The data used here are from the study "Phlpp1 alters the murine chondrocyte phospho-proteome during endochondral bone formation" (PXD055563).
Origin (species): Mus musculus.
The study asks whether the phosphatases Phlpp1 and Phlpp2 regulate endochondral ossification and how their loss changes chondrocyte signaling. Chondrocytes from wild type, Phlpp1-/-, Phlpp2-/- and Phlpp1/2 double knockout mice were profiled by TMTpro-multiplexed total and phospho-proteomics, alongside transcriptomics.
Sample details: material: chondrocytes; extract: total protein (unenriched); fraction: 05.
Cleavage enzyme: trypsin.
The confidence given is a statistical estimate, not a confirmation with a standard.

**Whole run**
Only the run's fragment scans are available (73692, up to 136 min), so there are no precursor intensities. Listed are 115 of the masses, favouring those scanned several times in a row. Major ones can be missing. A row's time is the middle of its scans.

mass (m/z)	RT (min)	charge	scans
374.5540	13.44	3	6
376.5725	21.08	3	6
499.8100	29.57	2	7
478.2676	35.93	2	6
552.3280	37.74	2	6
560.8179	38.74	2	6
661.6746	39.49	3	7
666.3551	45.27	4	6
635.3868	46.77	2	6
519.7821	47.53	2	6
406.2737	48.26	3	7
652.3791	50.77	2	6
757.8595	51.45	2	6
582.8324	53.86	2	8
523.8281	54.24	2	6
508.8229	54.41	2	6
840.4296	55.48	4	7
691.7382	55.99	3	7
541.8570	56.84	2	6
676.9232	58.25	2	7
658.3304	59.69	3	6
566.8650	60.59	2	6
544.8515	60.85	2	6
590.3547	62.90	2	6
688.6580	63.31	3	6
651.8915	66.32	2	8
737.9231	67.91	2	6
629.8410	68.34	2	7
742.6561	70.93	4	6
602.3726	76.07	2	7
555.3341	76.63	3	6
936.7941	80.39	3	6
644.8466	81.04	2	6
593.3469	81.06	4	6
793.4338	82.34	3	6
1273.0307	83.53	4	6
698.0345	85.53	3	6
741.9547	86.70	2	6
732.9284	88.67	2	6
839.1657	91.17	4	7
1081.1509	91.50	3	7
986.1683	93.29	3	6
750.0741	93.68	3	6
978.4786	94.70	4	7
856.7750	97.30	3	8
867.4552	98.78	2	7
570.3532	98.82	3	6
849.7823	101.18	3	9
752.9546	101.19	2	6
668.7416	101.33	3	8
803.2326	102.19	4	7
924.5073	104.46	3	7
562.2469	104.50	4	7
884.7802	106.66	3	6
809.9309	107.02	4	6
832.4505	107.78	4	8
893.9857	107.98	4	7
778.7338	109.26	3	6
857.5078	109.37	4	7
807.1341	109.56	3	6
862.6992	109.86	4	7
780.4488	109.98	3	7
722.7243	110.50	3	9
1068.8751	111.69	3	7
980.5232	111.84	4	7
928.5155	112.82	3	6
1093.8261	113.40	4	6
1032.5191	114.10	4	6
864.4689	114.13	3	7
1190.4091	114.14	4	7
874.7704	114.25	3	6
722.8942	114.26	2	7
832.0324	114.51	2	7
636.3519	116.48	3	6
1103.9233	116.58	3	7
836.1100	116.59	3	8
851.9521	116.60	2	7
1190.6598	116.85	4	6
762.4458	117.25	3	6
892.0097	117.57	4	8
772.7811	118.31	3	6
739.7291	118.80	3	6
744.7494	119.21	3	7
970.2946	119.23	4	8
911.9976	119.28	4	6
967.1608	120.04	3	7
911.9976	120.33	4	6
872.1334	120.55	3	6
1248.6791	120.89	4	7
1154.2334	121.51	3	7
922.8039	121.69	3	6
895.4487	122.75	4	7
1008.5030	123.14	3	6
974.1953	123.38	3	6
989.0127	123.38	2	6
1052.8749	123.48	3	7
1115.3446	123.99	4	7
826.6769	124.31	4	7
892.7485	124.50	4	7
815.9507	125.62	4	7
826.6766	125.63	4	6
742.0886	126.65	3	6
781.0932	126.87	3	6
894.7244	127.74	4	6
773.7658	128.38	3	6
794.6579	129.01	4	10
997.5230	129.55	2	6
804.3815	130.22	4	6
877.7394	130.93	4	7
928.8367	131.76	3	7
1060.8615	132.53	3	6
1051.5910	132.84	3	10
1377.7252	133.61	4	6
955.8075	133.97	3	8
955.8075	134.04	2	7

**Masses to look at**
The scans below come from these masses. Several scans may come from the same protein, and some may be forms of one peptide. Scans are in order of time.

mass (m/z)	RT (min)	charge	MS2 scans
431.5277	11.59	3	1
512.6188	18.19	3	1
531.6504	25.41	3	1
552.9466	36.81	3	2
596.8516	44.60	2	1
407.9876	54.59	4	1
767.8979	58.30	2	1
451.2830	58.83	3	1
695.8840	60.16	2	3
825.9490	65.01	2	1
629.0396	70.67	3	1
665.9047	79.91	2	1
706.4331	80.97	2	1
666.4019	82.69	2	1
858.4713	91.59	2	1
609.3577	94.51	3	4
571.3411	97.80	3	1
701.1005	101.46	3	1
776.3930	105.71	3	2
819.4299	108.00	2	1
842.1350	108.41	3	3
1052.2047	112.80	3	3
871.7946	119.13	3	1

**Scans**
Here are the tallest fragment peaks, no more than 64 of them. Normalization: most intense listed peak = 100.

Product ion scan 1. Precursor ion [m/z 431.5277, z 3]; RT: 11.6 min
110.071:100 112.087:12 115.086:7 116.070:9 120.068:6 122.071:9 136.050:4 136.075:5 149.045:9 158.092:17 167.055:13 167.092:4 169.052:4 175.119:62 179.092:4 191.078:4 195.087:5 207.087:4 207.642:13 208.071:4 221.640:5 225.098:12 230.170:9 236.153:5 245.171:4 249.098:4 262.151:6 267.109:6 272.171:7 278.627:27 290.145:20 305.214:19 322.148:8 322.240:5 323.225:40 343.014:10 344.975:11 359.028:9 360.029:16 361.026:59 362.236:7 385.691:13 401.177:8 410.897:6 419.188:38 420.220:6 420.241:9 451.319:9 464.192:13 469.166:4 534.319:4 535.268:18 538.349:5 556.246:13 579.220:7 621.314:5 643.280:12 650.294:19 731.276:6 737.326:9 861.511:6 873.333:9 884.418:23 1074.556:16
First choice: [TMTpro]-DDDSHEDR
Certainty: very high, 99%
Lower-ranked matches: none in contention
Source protein: VWFA and cache domain-containing protein 1 (Cachd1, Q6PDJ1)
Ion assignments:
mz,ion
110.071,imm(H)
112.087,imm(R-17)
158.092,y(1)-17
175.119,y(1)
207.087,int(SH-18)
225.098,int(SH)
249.098,int(HE-18)
267.109,int(HE)
278.627,y(4)(2+)
290.145,y(2)
305.214,tag ion
401.177,y(3)-18
419.188,y(3)
420.241,b(1)
469.166,int(DSHE)
535.268,b(2)
556.246,y(4)
643.280,y(5)
650.294,b(3)
737.326,b(4)
873.333,y(7)

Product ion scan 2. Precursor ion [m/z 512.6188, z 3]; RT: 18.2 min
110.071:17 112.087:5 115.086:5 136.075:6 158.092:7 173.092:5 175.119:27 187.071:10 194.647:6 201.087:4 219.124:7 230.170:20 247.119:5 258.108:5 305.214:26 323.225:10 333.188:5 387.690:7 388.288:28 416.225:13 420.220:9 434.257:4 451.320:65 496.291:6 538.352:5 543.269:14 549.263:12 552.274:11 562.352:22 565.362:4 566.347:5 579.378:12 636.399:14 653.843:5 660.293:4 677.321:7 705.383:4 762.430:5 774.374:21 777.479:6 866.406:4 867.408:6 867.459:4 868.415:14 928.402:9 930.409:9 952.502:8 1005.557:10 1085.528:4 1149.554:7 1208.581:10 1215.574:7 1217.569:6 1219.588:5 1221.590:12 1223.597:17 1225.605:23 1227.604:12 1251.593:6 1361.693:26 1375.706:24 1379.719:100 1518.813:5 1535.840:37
First choice: [TMTpro]-ERDQHDK[TMTpro]
Certainty: high, 90%
Lower-ranked matches: none in contention
Source protein: GATOR2 complex protein WDR59 (Wdr59, Q8C0M0)
Ion assignments:
mz,ion
110.071,imm(H)
112.087,imm(R-17)
305.214,tag ion
434.257,b(1)
451.320,y(1)
543.269,b(6)(2+)
566.347,y(2)
705.383,b(3)
1085.528,b(6)
1535.840,precursor

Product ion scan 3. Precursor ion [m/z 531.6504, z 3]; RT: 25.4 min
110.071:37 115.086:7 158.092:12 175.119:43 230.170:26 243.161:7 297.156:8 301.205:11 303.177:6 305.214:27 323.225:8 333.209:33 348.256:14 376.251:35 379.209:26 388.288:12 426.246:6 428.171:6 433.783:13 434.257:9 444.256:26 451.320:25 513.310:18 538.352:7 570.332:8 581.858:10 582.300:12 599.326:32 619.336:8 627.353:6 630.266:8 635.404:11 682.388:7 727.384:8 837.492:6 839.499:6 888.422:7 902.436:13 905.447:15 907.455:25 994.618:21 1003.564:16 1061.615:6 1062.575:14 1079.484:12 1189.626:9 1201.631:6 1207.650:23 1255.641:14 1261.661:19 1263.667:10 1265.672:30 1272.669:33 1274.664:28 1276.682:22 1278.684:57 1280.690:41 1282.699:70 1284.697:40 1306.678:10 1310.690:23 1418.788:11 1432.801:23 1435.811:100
First choice: [TMTpro]-EK[TMTpro]QPAQQR
Certainty: high, 90%
Lower-ranked matches: none in contention
Source protein: ER degradation-enhancing alpha-mannosidase-like protein 2 (Edem2, Q8BJT9)
Ion assignments:
mz,ion
158.092,y(1)-17
175.119,y(1)
303.177,y(2)
305.214,tag ion
433.783,b(2)(2+)
434.257,b(1)
581.858,b(5)(2+)
582.300,y(5)-17
599.326,y(5)
727.384,y(6)
994.618,b(3)

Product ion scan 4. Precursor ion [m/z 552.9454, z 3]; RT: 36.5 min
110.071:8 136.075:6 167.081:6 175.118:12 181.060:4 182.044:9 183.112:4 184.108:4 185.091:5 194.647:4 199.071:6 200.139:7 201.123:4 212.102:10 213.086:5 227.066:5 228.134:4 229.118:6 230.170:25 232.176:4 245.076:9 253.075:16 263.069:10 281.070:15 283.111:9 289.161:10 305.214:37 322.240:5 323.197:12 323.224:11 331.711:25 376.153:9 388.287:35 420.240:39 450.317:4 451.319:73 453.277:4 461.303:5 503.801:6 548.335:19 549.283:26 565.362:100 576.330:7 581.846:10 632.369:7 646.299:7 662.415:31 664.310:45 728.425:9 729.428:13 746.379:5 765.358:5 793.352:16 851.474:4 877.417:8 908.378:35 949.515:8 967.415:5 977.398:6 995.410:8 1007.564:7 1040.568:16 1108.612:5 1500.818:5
First choice: [TMTpro]-N[Deamidated]EDEDSPNK[TMTpro]
Certainty: very high, 99%
Lower-ranked matches: none in contention
Source protein: Large ribosomal subunit protein eL31 (Rpl31, P62900)
Ion assignments:
mz,ion
167.081,int(SP-18)
184.108,int(PN-28)
185.091,int(SP)
212.102,int(PN)
227.066,int(ED-18)
245.076,int(ED)
305.214,tag ion
323.197,y(3)-17(2+)
331.711,y(3)(2+)
420.240,b(1)
451.319,y(1)
548.335,y(2)-17
549.283,b(2)
565.362,y(2)
646.299,b(3)-18
662.415,y(3)
664.310,b(3)
765.358,a(4)
793.352,b(4)
908.378,b(5)
967.415,a(6)
977.398,b(6)-18
995.410,b(6)

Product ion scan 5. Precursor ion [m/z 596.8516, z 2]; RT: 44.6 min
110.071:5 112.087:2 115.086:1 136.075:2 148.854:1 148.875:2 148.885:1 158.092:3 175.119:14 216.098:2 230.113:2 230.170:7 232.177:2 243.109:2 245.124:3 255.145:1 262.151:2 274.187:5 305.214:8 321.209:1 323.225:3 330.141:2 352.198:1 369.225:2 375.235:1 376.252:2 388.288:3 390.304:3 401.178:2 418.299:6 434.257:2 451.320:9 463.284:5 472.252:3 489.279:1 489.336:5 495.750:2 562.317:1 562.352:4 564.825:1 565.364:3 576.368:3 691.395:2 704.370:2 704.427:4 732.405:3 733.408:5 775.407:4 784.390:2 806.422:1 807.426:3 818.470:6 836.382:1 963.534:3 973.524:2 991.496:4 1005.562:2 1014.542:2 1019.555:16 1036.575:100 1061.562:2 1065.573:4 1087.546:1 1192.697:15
First choice: [TMTpro]-LASQNISR
Certainty: very high, 99%
Lower-ranked matches: none in contention
Source protein: Protein phosphatase 1 regulatory subunit 21 (Ppp1r21, Q3TDD9)
Ion assignments:
mz,ion
112.087,imm(R-17)
158.092,y(1)-17
175.119,y(1)
245.124,y(2)-17
262.151,y(2)
305.214,tag ion
375.235,y(3)
390.304,a(1)
418.299,b(1)
472.252,y(4)-17
489.279,y(4)
489.336,b(2)
576.368,b(3)
704.370,y(6)
704.427,b(4)
775.407,y(7)
818.470,b(5)
1192.697,precursor

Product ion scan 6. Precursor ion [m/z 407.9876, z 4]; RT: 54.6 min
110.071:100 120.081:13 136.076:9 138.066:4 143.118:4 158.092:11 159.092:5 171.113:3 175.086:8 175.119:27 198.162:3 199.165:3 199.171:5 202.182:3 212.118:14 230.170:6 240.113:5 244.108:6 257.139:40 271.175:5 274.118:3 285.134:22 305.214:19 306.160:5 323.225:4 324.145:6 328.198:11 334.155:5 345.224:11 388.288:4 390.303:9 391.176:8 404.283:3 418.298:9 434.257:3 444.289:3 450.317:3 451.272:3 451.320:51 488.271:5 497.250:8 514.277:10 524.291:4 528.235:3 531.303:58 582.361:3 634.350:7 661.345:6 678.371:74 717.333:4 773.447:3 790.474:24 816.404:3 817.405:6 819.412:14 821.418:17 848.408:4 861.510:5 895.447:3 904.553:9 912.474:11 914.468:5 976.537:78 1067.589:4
First choice: [TMTpro]-RLTDADAMK[TMTpro]
Certainty: very high, 99%
Lower-ranked matches: none in contention
Source protein: ATP synthase F(1) complex subunit alpha, mitochondrial (Atp5f1a, Q03265)
Ion assignments:
mz,ion
305.214,tag ion
451.320,y(1)
524.291,b(7)(2+)
582.361,y(2)
773.447,b(4)-17
790.474,b(4)
861.510,b(5)
976.537,b(6)

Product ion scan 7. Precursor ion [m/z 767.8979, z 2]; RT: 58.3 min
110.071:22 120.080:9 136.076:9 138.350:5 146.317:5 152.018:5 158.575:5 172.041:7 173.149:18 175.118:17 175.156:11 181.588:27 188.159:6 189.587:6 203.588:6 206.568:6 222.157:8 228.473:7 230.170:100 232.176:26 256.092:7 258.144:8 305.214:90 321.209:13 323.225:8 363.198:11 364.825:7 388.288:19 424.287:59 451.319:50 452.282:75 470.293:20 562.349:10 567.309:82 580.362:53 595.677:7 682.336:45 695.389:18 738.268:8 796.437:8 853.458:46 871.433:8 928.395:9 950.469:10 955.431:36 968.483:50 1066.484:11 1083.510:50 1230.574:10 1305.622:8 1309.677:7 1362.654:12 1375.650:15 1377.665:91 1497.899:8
First choice: [TMTpro]-FN[Deamidated]DGTDEK[TMTpro]
Certainty: very high, 99%
Lower-ranked matches: none in contention
Source protein: ATP synthase F(1) complex subunit alpha, mitochondrial (Atp5f1a, Q03265)
Ion assignments:
mz,ion
120.080,imm(F)
305.214,tag ion
424.287,a(1)
451.319,y(1)
452.282,b(1)
562.349,y(2)-18
567.309,b(2)
580.362,y(2)
682.336,b(3)
695.389,y(3)
796.437,y(4)
853.458,y(5)
950.469,y(6)-18
955.431,b(6)
968.483,y(6)
1083.510,y(7)

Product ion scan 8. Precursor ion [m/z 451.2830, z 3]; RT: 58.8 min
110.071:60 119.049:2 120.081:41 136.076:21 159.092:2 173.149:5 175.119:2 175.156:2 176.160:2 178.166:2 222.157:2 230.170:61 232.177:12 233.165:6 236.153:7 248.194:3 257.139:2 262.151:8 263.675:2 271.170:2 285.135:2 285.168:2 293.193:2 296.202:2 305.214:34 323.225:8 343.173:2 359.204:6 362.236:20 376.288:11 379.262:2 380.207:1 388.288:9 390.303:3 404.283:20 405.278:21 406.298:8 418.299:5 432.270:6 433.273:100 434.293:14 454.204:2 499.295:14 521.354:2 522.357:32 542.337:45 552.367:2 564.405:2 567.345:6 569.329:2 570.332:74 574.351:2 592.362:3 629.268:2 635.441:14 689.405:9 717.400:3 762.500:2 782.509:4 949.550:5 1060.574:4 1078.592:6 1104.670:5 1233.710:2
First choice: [TMTpro]-GAHFLAK[TMTpro]
Certainty: very high, 99%
Lower-ranked matches: none in contention
Source protein: Dihydrofolate reductase (Dhfr, P00375)
Ion assignments:
mz,ion
110.071,imm(H)
120.081,imm(F)
257.139,int(HF-28)
285.135,int(HF)
305.214,tag ion
359.204,b(4)(2+)
362.236,b(1)
405.278,a(2)
433.273,b(2)
434.293,y(1)-17
522.357,y(2)
542.337,a(3)
570.332,b(3)
635.441,y(3)
689.405,a(4)
717.400,b(4)
782.509,y(4)

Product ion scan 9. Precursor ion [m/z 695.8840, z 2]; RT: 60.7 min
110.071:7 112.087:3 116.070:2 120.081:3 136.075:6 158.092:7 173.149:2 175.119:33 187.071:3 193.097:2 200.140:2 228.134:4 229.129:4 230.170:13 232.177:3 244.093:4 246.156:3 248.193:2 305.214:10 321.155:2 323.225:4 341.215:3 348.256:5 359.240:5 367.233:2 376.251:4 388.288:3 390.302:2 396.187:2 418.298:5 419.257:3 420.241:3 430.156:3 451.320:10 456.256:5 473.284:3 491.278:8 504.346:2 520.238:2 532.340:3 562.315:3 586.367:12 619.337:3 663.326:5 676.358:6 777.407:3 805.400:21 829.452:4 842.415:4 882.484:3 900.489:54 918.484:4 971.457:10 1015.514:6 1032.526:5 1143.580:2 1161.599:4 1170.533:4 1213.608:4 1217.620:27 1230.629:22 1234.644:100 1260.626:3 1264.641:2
First choice: [TMTpro]-ADAGGELNLAR
Certainty: very high, 99%
Lower-ranked matches: none in contention
Source protein: Acyl-coenzyme A thioesterase 2, mitochondrial (Acot2, Q9QYR9)
Ion assignments:
mz,ion
112.087,imm(R-17)
158.092,y(1)-17
175.119,y(1)
229.129,y(2)-17
244.093,int(DAG)
246.156,y(2)
305.214,tag ion
341.215,int(LNL)
348.256,a(1)
359.240,y(3)
376.251,b(1)
456.256,y(4)-17
473.284,y(4)
491.278,b(2)
562.315,b(3)
586.367,y(5)
619.337,b(4)
676.358,b(5)
777.407,a(6)
805.400,b(6)
829.452,y(8)
882.484,y(9)-18
900.489,y(9)
918.484,b(7)
1015.514,y(10)
1032.526,b(8)

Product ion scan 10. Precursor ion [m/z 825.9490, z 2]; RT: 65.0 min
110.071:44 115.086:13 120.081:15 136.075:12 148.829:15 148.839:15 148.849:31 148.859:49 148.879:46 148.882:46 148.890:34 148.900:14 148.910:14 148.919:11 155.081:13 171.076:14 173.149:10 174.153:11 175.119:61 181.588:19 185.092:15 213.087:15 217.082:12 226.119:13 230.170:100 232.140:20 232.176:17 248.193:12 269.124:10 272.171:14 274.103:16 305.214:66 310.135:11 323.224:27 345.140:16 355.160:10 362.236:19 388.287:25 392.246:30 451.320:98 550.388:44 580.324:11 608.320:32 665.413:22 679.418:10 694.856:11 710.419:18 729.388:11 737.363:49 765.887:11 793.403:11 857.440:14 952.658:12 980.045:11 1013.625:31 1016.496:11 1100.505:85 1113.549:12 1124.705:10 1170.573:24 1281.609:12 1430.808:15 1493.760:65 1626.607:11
First choice: [TMTpro]-SSEEFTDVK[TMTpro] picked at isotope +1
Certainty: very high, 99%
Lower-ranked matches: none in contention
Source protein: U3 small nucleolar RNA-associated protein 25 homolog (Utp25, Q8BTT6)
Ion assignments:
mz,ion
120.081,imm(F)
305.214,tag ion
392.246,b(1)
451.320,y(1)
550.388,y(2)
580.324,a(3)
608.320,b(3)
665.413,y(3)
737.363,b(4)
1100.505,b(7)

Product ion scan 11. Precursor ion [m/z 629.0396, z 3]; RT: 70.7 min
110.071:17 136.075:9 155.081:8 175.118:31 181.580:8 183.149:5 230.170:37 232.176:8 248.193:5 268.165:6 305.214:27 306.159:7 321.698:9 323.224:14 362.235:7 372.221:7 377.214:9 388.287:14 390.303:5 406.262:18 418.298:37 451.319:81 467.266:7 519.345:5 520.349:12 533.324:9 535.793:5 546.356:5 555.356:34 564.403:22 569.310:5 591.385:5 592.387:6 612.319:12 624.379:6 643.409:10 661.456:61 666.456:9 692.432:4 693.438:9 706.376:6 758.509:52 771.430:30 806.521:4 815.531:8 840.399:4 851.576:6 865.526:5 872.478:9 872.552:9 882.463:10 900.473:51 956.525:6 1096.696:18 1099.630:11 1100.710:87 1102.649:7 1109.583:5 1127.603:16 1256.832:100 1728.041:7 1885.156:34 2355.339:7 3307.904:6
First choice: [TMTpro]-LHSEELGGPPLK[TMTpro]
Certainty: very high, 99%
Lower-ranked matches: none in contention
Source protein: NGFI-A-binding protein 2 (Nab2, Q61127)
Ion assignments:
mz,ion
110.071,imm(H)
155.081,int(GP)
305.214,tag ion
321.698,b(3)(2+)
377.214,b(4)-18(2+)
390.303,a(1)
418.298,b(1)
451.319,y(1)
535.793,b(7)(2+)
555.356,b(2)
564.403,y(2)
624.379,b(3)-18
661.456,y(3)
758.509,y(4)
771.430,b(4)
815.531,y(5)
872.478,a(5)
872.552,y(6)
882.463,b(5)-18
900.473,b(5)
1109.583,b(8)-18
1127.603,b(8)

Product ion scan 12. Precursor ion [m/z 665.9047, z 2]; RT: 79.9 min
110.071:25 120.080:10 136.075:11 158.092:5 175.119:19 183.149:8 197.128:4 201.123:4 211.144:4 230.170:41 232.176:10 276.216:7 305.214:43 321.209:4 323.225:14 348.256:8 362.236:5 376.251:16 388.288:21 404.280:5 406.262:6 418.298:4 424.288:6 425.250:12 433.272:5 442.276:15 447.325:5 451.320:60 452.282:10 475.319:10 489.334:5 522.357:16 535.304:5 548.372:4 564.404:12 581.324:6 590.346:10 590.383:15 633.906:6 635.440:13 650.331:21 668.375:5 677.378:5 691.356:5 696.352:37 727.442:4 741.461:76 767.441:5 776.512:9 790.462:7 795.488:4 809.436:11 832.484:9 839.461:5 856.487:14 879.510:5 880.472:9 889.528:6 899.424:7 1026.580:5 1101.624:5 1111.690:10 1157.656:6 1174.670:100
First choice: [TMTpro]-AVDSLVPIGR
Certainty: very high, 99%
Lower-ranked matches: none in contention
Source protein: ATP synthase F(1) complex subunit alpha, mitochondrial (Atp5f1a, Q03265)
Ion assignments:
mz,ion
158.092,y(1)-17
175.119,y(1)
305.214,tag ion
348.256,a(1)
376.251,b(1)
425.250,y(4)-17
442.276,y(4)
447.325,a(2)
475.319,b(2)
590.346,b(3)
677.378,b(4)
741.461,y(7)
790.462,b(5)
839.461,y(8)-17
856.487,y(8)
889.528,b(6)

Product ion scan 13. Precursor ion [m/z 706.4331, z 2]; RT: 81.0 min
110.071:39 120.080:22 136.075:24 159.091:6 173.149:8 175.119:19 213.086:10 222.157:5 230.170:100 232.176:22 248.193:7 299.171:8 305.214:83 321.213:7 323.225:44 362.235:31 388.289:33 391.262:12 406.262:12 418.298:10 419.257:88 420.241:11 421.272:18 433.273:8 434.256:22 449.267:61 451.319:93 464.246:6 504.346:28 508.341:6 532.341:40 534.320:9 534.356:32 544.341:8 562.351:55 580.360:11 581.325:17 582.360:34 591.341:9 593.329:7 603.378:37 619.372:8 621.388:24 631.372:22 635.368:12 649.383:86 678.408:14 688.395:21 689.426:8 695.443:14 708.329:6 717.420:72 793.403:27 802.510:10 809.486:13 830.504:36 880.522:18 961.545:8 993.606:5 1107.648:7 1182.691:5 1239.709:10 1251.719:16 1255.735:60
First choice: [TMTpro]-NIANIMK[TMTpro]
Certainty: very high, 99%
Lower-ranked matches: none in contention
Source protein: ERI1 exoribonuclease 3 (Eri3, Q8C460)
Ion assignments:
mz,ion
299.171,int(IAN)
305.214,tag ion
391.262,a(1)
419.257,b(1)
451.319,y(1)
504.346,a(2)
532.341,b(2)
582.360,y(2)
603.378,b(3)
689.426,a(4)
695.443,y(3)
717.420,b(4)
802.510,a(5)
809.486,y(4)
830.504,b(5)
880.522,y(5)
961.545,b(6)
993.606,y(6)

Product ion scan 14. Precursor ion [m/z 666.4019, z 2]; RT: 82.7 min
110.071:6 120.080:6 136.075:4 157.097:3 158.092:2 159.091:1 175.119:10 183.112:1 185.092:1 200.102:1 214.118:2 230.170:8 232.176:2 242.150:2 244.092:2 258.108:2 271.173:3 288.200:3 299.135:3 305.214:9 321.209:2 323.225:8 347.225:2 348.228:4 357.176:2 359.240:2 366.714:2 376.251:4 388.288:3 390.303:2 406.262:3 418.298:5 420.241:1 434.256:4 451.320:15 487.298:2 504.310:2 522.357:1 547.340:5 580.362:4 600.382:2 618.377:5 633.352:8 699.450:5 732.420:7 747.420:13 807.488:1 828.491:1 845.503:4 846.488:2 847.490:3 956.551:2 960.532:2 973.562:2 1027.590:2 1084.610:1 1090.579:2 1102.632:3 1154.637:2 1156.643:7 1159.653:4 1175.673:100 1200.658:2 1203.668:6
First choice: [TMTpro]-AADALVAGAIR
Certainty: low, 50%
Lower-ranked matches: [TMTpro]-AADAVLAGAIR [low, 45%]
Two adjacent residues could be the other way round.
Source protein: Uncharacterized aarF domain-containing protein kinase 5 (Adck5, Q80V03), if the peptide is right
Ion assignments, assuming the first:
mz,ion
158.092,y(1)-17
175.119,y(1)
271.173,y(2)-17
288.200,y(2)
305.214,tag ion
359.240,y(3)
376.251,b(1)
434.256,y(9)-18(2+)
487.298,y(5)
633.352,b(4)
699.450,y(7)
845.503,b(6)
956.551,y(10)
973.562,b(8)

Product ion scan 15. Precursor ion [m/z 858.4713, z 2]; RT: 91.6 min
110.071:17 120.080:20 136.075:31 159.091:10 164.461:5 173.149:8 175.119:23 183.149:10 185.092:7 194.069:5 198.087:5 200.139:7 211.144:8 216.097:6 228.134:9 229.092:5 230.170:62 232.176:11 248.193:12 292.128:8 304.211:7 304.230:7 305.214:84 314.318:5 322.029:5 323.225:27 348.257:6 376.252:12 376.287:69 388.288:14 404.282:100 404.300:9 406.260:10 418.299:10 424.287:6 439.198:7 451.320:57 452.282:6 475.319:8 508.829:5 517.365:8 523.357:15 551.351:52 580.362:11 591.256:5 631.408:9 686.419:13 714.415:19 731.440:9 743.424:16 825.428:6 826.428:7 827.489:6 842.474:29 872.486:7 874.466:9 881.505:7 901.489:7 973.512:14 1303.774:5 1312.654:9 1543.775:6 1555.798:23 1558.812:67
First choice: [TMTpro]-VFYQMYEK[TMTpro]
Certainty: very high, 99%
Lower-ranked matches: none in contention
Source protein: Isoleucine--tRNA ligase, mitochondrial (Iars2, Q8BIJ6)
Ion assignments:
mz,ion
120.080,imm(F)
136.075,imm(Y)
292.128,int(YQ)
305.214,tag ion
376.287,a(1)
404.282,b(1)
439.198,int(FYQ)
451.320,y(1)
523.357,a(2)
551.351,b(2)
580.362,y(2)
686.419,a(3)
714.415,b(3)
743.424,y(3)
842.474,b(4)
874.466,y(4)
973.512,b(5)
1312.654,y(7)

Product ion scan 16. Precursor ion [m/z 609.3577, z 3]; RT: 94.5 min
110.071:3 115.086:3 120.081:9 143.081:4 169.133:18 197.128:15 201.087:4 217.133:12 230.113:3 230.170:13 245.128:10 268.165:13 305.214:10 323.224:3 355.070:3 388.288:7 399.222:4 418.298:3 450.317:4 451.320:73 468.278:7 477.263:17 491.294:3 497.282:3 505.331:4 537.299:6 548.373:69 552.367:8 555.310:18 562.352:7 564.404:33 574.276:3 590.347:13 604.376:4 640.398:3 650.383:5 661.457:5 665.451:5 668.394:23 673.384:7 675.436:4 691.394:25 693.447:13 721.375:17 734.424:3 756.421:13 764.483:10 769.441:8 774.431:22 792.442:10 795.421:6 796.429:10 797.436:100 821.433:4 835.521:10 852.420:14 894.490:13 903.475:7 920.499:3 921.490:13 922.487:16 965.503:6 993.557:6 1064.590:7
First choice: [TMTpro]-GDLTTEPFLPK[TMTpro]
Certainty: very high, 99%
Lower-ranked matches: none in contention
Source protein: UDP-galactose translocator (Slc35a2, Q9R0M8)
Ion assignments:
mz,ion
120.081,imm(F)
305.214,tag ion
451.320,y(1)
477.263,b(2)
548.373,y(2)
562.352,a(3)
590.347,b(3)
661.457,y(3)
673.384,b(4)-18
691.394,b(4)
774.431,b(5)-18
792.442,b(5)
903.475,b(6)-18
921.490,b(6)

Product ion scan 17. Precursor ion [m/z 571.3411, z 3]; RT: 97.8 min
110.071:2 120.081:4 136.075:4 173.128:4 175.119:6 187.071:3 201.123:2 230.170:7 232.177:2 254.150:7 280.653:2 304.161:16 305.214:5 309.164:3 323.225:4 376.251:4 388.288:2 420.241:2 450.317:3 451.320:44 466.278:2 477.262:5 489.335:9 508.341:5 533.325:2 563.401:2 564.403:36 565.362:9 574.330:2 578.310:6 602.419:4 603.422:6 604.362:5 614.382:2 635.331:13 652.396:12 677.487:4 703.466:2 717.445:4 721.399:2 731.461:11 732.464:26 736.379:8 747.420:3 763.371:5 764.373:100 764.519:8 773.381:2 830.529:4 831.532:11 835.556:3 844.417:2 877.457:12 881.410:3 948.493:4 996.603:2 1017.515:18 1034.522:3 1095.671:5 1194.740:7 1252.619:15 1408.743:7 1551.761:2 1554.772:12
First choice: [TMTpro]-GDTGEIASLLK[TMTpro]
Certainty: very high, 99%
Lower-ranked matches: none in contention
Source protein: NGFI-A-binding protein 2 (Nab2, Q61127)
Ion assignments:
mz,ion
173.128,int(SL-28)
187.071,int(GE)
201.123,int(SL)
305.214,tag ion
451.320,y(1)
477.262,b(2)
564.403,y(2)
578.310,b(3)
635.331,b(4)
677.487,y(3)
736.379,a(5)
764.373,b(5)
764.519,y(4)
835.556,y(5)
877.457,b(6)
948.493,b(7)
1017.515,b(8)-18
Likely also present: [TMTpro]-ALLEVVQSGGK[TMTpro] [z=3] - b(2) 489.335, y(2) 508.341, y(3) 565.362, b(3) 602.419, y(4) 652.396, b(4) 731.461, b(5) 830.529

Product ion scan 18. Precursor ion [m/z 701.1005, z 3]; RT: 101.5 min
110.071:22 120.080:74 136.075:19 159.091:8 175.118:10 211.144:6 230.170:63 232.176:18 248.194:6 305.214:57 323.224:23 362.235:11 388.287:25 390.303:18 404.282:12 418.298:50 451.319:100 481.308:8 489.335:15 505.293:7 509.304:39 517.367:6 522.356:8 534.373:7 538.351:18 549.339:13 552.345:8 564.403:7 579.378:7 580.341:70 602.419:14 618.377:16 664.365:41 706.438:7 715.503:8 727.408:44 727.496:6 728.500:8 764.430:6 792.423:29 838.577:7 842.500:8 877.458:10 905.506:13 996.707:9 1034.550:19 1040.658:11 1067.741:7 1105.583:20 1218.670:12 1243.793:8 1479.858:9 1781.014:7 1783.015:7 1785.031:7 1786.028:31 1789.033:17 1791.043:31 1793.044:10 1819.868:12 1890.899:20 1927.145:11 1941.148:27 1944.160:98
First choice: [TMTpro]-LMDQLEALK[TMTpro]K[TMTpro]
Certainty: very high, 99%
Lower-ranked matches: none in contention
Source protein: Vacuolar protein sorting-associated protein VTA1 homolog (Vta1, Q9CR26)
Ion assignments:
mz,ion
305.214,tag ion
390.303,a(1)
418.298,b(1)
451.319,y(1)
534.373,y(4)(2+)
549.339,b(2)
664.365,b(3)
764.430,a(4)
792.423,b(4)
842.500,y(9)(2+)
905.506,b(5)
996.707,y(3)
1034.550,b(6)
1067.741,y(4)
1105.583,b(7)
1218.670,b(8)

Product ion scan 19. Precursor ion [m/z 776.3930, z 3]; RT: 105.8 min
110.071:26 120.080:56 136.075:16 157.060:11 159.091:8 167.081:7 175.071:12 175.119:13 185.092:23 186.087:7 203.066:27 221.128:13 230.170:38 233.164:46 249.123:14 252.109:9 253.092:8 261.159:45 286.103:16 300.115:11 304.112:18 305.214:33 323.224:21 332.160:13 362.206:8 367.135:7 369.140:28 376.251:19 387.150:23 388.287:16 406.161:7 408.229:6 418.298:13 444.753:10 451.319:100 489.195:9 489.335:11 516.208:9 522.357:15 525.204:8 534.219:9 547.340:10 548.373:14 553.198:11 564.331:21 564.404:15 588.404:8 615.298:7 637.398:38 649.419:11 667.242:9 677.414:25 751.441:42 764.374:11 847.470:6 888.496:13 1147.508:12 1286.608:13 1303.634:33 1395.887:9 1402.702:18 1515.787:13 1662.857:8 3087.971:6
First choice: SDTTFLFLVGQDDHNWK[TMTpro]
Certainty: very high, 99%
Lower-ranked matches: none in contention
Source protein: Acyl-coenzyme A thioesterase 2, mitochondrial (Acot2, Q9QYR9) (or a close relative)
Ion assignments:
mz,ion
110.071,imm(H)
120.080,imm(F)
159.091,imm(W)
175.071,a(2)
186.087,int(GQ)
203.066,b(2)
221.128,int(TF-28)
233.164,int(FL-28)
249.123,int(TF)
252.109,int(HN)
253.092,int(DH)
261.159,int(FL)
286.103,b(3)-18
304.112,b(3)
305.214,tag ion
362.206,int(TFL)
367.135,int(DHN)
387.150,b(4)-18
408.229,int(FLF)
444.753,y(4)(2+)
451.319,y(1)
534.219,b(5)-18
615.298,y(7)-17(2+)
637.398,y(2)
751.441,y(3)
888.496,y(4)
1286.608,y(8)-17
1303.634,y(8)
1402.702,y(9)
1515.787,y(10)
1662.857,y(11)

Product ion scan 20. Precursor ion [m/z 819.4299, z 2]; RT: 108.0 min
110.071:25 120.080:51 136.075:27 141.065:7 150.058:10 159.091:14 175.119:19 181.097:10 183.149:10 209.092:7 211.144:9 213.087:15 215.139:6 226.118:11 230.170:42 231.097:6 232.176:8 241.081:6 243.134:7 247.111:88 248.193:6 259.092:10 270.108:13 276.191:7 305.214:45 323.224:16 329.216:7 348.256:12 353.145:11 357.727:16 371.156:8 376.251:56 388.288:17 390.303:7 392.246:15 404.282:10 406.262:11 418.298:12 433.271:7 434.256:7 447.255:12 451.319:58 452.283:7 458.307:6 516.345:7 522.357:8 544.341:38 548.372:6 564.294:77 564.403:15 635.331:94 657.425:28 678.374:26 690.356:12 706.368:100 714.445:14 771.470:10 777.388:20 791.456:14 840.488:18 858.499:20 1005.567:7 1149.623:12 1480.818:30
First choice: [TMTpro]-APALGGSFSGLEPM
Certainty: very high, 99%
Lower-ranked matches: none in contention
Source protein: Acyl-coenzyme A thioesterase 2, mitochondrial (Acot2, Q9QYR9)
Ion assignments:
mz,ion
120.080,imm(F)
150.058,y(1)
247.111,y(2)
305.214,tag ion
348.256,a(1)
376.251,b(1)
516.345,a(3)
544.341,b(3)
657.425,b(4)
714.445,b(5)
771.470,b(6)
840.488,b(7)-18
858.499,b(7)
1005.567,b(8)
1149.623,b(10)

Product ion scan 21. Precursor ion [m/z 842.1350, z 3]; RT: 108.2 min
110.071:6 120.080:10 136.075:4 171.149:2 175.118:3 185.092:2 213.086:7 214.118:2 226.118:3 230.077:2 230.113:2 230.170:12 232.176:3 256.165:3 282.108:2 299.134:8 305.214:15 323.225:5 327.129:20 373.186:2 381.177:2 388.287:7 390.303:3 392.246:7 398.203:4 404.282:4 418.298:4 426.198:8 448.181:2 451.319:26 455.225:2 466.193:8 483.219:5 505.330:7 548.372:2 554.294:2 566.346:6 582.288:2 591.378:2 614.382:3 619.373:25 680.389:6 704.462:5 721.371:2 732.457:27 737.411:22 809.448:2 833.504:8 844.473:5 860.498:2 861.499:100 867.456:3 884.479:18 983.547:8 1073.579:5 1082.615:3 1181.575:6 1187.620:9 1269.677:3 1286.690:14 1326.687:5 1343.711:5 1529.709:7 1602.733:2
First choice: [TMTpro]-SLNLEPDNVGVVVFGNDK[TMTpro]
Certainty: very high, 99%
Lower-ranked matches: none in contention
Source protein: ATP synthase F(1) complex subunit alpha, mitochondrial (Atp5f1a, Q03265)
Ion assignments:
mz,ion
120.080,imm(F)
185.092,int(PD-28)
213.086,int(PD)
214.118,int(NV)
230.077,int(DN)
256.165,int(VGV)
305.214,tag ion
327.129,int(PDN)
392.246,b(1)
426.198,int(PDNV)
451.319,y(1)
483.219,int(PDNVG)
505.330,b(2)
566.346,y(2)
582.288,int(PDNVGV)
591.378,a(3)
619.373,b(3)
680.389,y(3)
704.462,a(4)
732.457,b(4)
737.411,y(4)
833.504,a(5)
844.473,b(5)-17
861.499,b(5)
867.456,y(5)-17
884.479,y(5)
983.547,y(6)
1073.579,b(7)
1082.615,y(7)
1187.620,b(8)
1286.690,b(9)
1326.687,b(10)-17
1343.711,b(10)

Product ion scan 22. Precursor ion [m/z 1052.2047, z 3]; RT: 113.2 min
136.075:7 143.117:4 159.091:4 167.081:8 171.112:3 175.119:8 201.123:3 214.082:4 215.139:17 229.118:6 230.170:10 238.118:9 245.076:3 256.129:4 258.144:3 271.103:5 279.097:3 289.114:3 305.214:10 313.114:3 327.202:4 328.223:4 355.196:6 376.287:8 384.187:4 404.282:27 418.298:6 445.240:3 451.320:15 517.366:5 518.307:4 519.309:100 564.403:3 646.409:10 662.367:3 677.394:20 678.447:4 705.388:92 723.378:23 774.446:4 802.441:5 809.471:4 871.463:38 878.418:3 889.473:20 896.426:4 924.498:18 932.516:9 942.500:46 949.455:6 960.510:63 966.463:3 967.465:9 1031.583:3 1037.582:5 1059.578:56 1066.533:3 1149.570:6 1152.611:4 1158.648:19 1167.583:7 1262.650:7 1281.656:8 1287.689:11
First choice: [TMTpro]-LVEYDIDEVVYDEDSPYQNIK[TMTpro]
Certainty: high, 90%
Lower-ranked matches: none in contention
Source protein: Spermine synthase (Sms, P97355)
Ion assignments:
mz,ion
136.075,imm(Y)
305.214,tag ion
418.298,b(1)
451.320,y(1)
517.366,b(2)
564.403,y(2)
646.409,b(3)
678.447,y(3)
809.471,b(4)
924.498,b(5)
1037.582,b(6)
1152.611,b(7)
1281.656,b(8)

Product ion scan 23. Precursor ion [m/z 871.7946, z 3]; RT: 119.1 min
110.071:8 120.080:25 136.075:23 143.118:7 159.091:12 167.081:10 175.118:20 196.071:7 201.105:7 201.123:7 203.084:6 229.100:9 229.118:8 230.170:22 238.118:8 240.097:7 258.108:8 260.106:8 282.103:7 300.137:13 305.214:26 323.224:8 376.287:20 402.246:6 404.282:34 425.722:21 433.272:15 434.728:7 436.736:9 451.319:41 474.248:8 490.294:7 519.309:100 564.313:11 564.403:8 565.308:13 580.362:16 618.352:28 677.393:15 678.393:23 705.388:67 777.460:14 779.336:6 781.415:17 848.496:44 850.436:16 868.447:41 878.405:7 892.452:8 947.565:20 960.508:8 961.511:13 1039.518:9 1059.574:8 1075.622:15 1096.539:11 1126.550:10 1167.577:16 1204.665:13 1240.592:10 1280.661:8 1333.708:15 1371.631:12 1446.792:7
First choice: [TMTpro]-QGQYSPMAIEEQVAVIYAGVR
Certainty: very high, 99%
Lower-ranked matches: none in contention
Source protein: ATP synthase F(1) complex subunit alpha, mitochondrial (Atp5f1a, Q03265)
Ion assignments:
mz,ion
136.075,imm(Y)
175.118,y(1)
300.137,int(PMA)
305.214,tag ion
402.246,y(4)
433.272,b(1)
490.294,b(2)
565.308,y(5)
618.352,b(3)
678.393,y(6)
777.460,y(7)
781.415,b(4)
848.496,y(8)
850.436,b(5)-18
868.447,b(5)
947.565,y(9)
1075.622,y(10)
1096.539,b(7)
1167.577,b(8)
1204.665,y(11)
1280.661,b(9)
1333.708,y(12)
1446.792,y(13)

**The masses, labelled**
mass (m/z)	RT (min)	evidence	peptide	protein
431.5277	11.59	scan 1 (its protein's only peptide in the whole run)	[TMTpro]-DDDSHEDR	Cachd1 (rests on one peptide)
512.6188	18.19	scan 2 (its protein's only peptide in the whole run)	[TMTpro]-ERDQHDK[TMTpro]	Wdr59 (rests on one peptide)
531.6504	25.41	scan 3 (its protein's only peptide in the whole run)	[TMTpro]-EK[TMTpro]QPAQQR	Edem2 (rests on one peptide)
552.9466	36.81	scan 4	[TMTpro]-N[Deamidated]EDEDSPNK[TMTpro]	Rpl31
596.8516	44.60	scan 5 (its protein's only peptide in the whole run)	[TMTpro]-LASQNISR	Ppp1r21 (rests on one peptide)
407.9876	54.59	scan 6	[TMTpro]-RLTDADAMK[TMTpro]	Atp5f1a
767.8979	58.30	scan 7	[TMTpro]-FN[Deamidated]DGTDEK[TMTpro]	Atp5f1a
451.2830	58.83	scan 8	[TMTpro]-GAHFLAK[TMTpro]	Dhfr
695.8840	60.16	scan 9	[TMTpro]-ADAGGELNLAR	Acot2
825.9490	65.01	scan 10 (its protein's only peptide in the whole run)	[TMTpro]-SSEEFTDVK[TMTpro] picked at isotope +1	Utp25 (rests on one peptide)
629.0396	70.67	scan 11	[TMTpro]-LHSEELGGPPLK[TMTpro]	Nab2
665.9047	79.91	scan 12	[TMTpro]-AVDSLVPIGR	Atp5f1a
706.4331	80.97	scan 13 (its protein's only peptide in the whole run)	[TMTpro]-NIANIMK[TMTpro]	Eri3 (rests on one peptide)
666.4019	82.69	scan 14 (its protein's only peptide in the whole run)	[TMTpro]-AADALVAGAIR (uncertain)	Adck5, if the peptide is right (rests on one peptide)
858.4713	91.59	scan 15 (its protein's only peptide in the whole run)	[TMTpro]-VFYQMYEK[TMTpro]	Iars2 (rests on one peptide)
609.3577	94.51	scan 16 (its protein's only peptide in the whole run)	[TMTpro]-GDLTTEPFLPK[TMTpro]	Slc35a2 (rests on one peptide)
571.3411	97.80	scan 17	[TMTpro]-GDTGEIASLLK[TMTpro]	Nab2
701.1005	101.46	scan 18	[TMTpro]-LMDQLEALK[TMTpro]K[TMTpro]	Vta1
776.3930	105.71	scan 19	SDTTFLFLVGQDDHNWK[TMTpro]	Acot2 (or a close relative)
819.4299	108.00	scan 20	[TMTpro]-APALGGSFSGLEPM	Acot2
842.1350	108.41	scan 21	[TMTpro]-SLNLEPDNVGVVVFGNDK[TMTpro]	Atp5f1a
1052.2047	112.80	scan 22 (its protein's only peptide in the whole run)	[TMTpro]-LVEYDIDEVVYDEDSPYQNIK[TMTpro]	Sms (rests on one peptide)
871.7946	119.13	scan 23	[TMTpro]-QGQYSPMAIEEQVAVIYAGVR	Atp5f1a

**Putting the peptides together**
- Scans 6, 7, 12, 21 and 23: 5 peptides of ATP synthase F(1) complex subunit alpha, mitochondrial (Atp5f1a, Q03265). These scans cover residues 106-123, 195-204, 232-239, 262-270 and 473-493 of its 553 residues.
- Scans 9, 19 and 20: 3 peptides of Acyl-coenzyme A thioesterase 2, mitochondrial (Acot2, Q9QYR9). These scans cover residues 95-119 and 353-369 of its 453 residues. 1 of the peptides could also come from a close relative.
- Scans 11 and 17: 2 peptides of NGFI-A-binding protein 2 (Nab2, Q61127). These scans cover residues 259-269 and 365-376 of its 525 residues.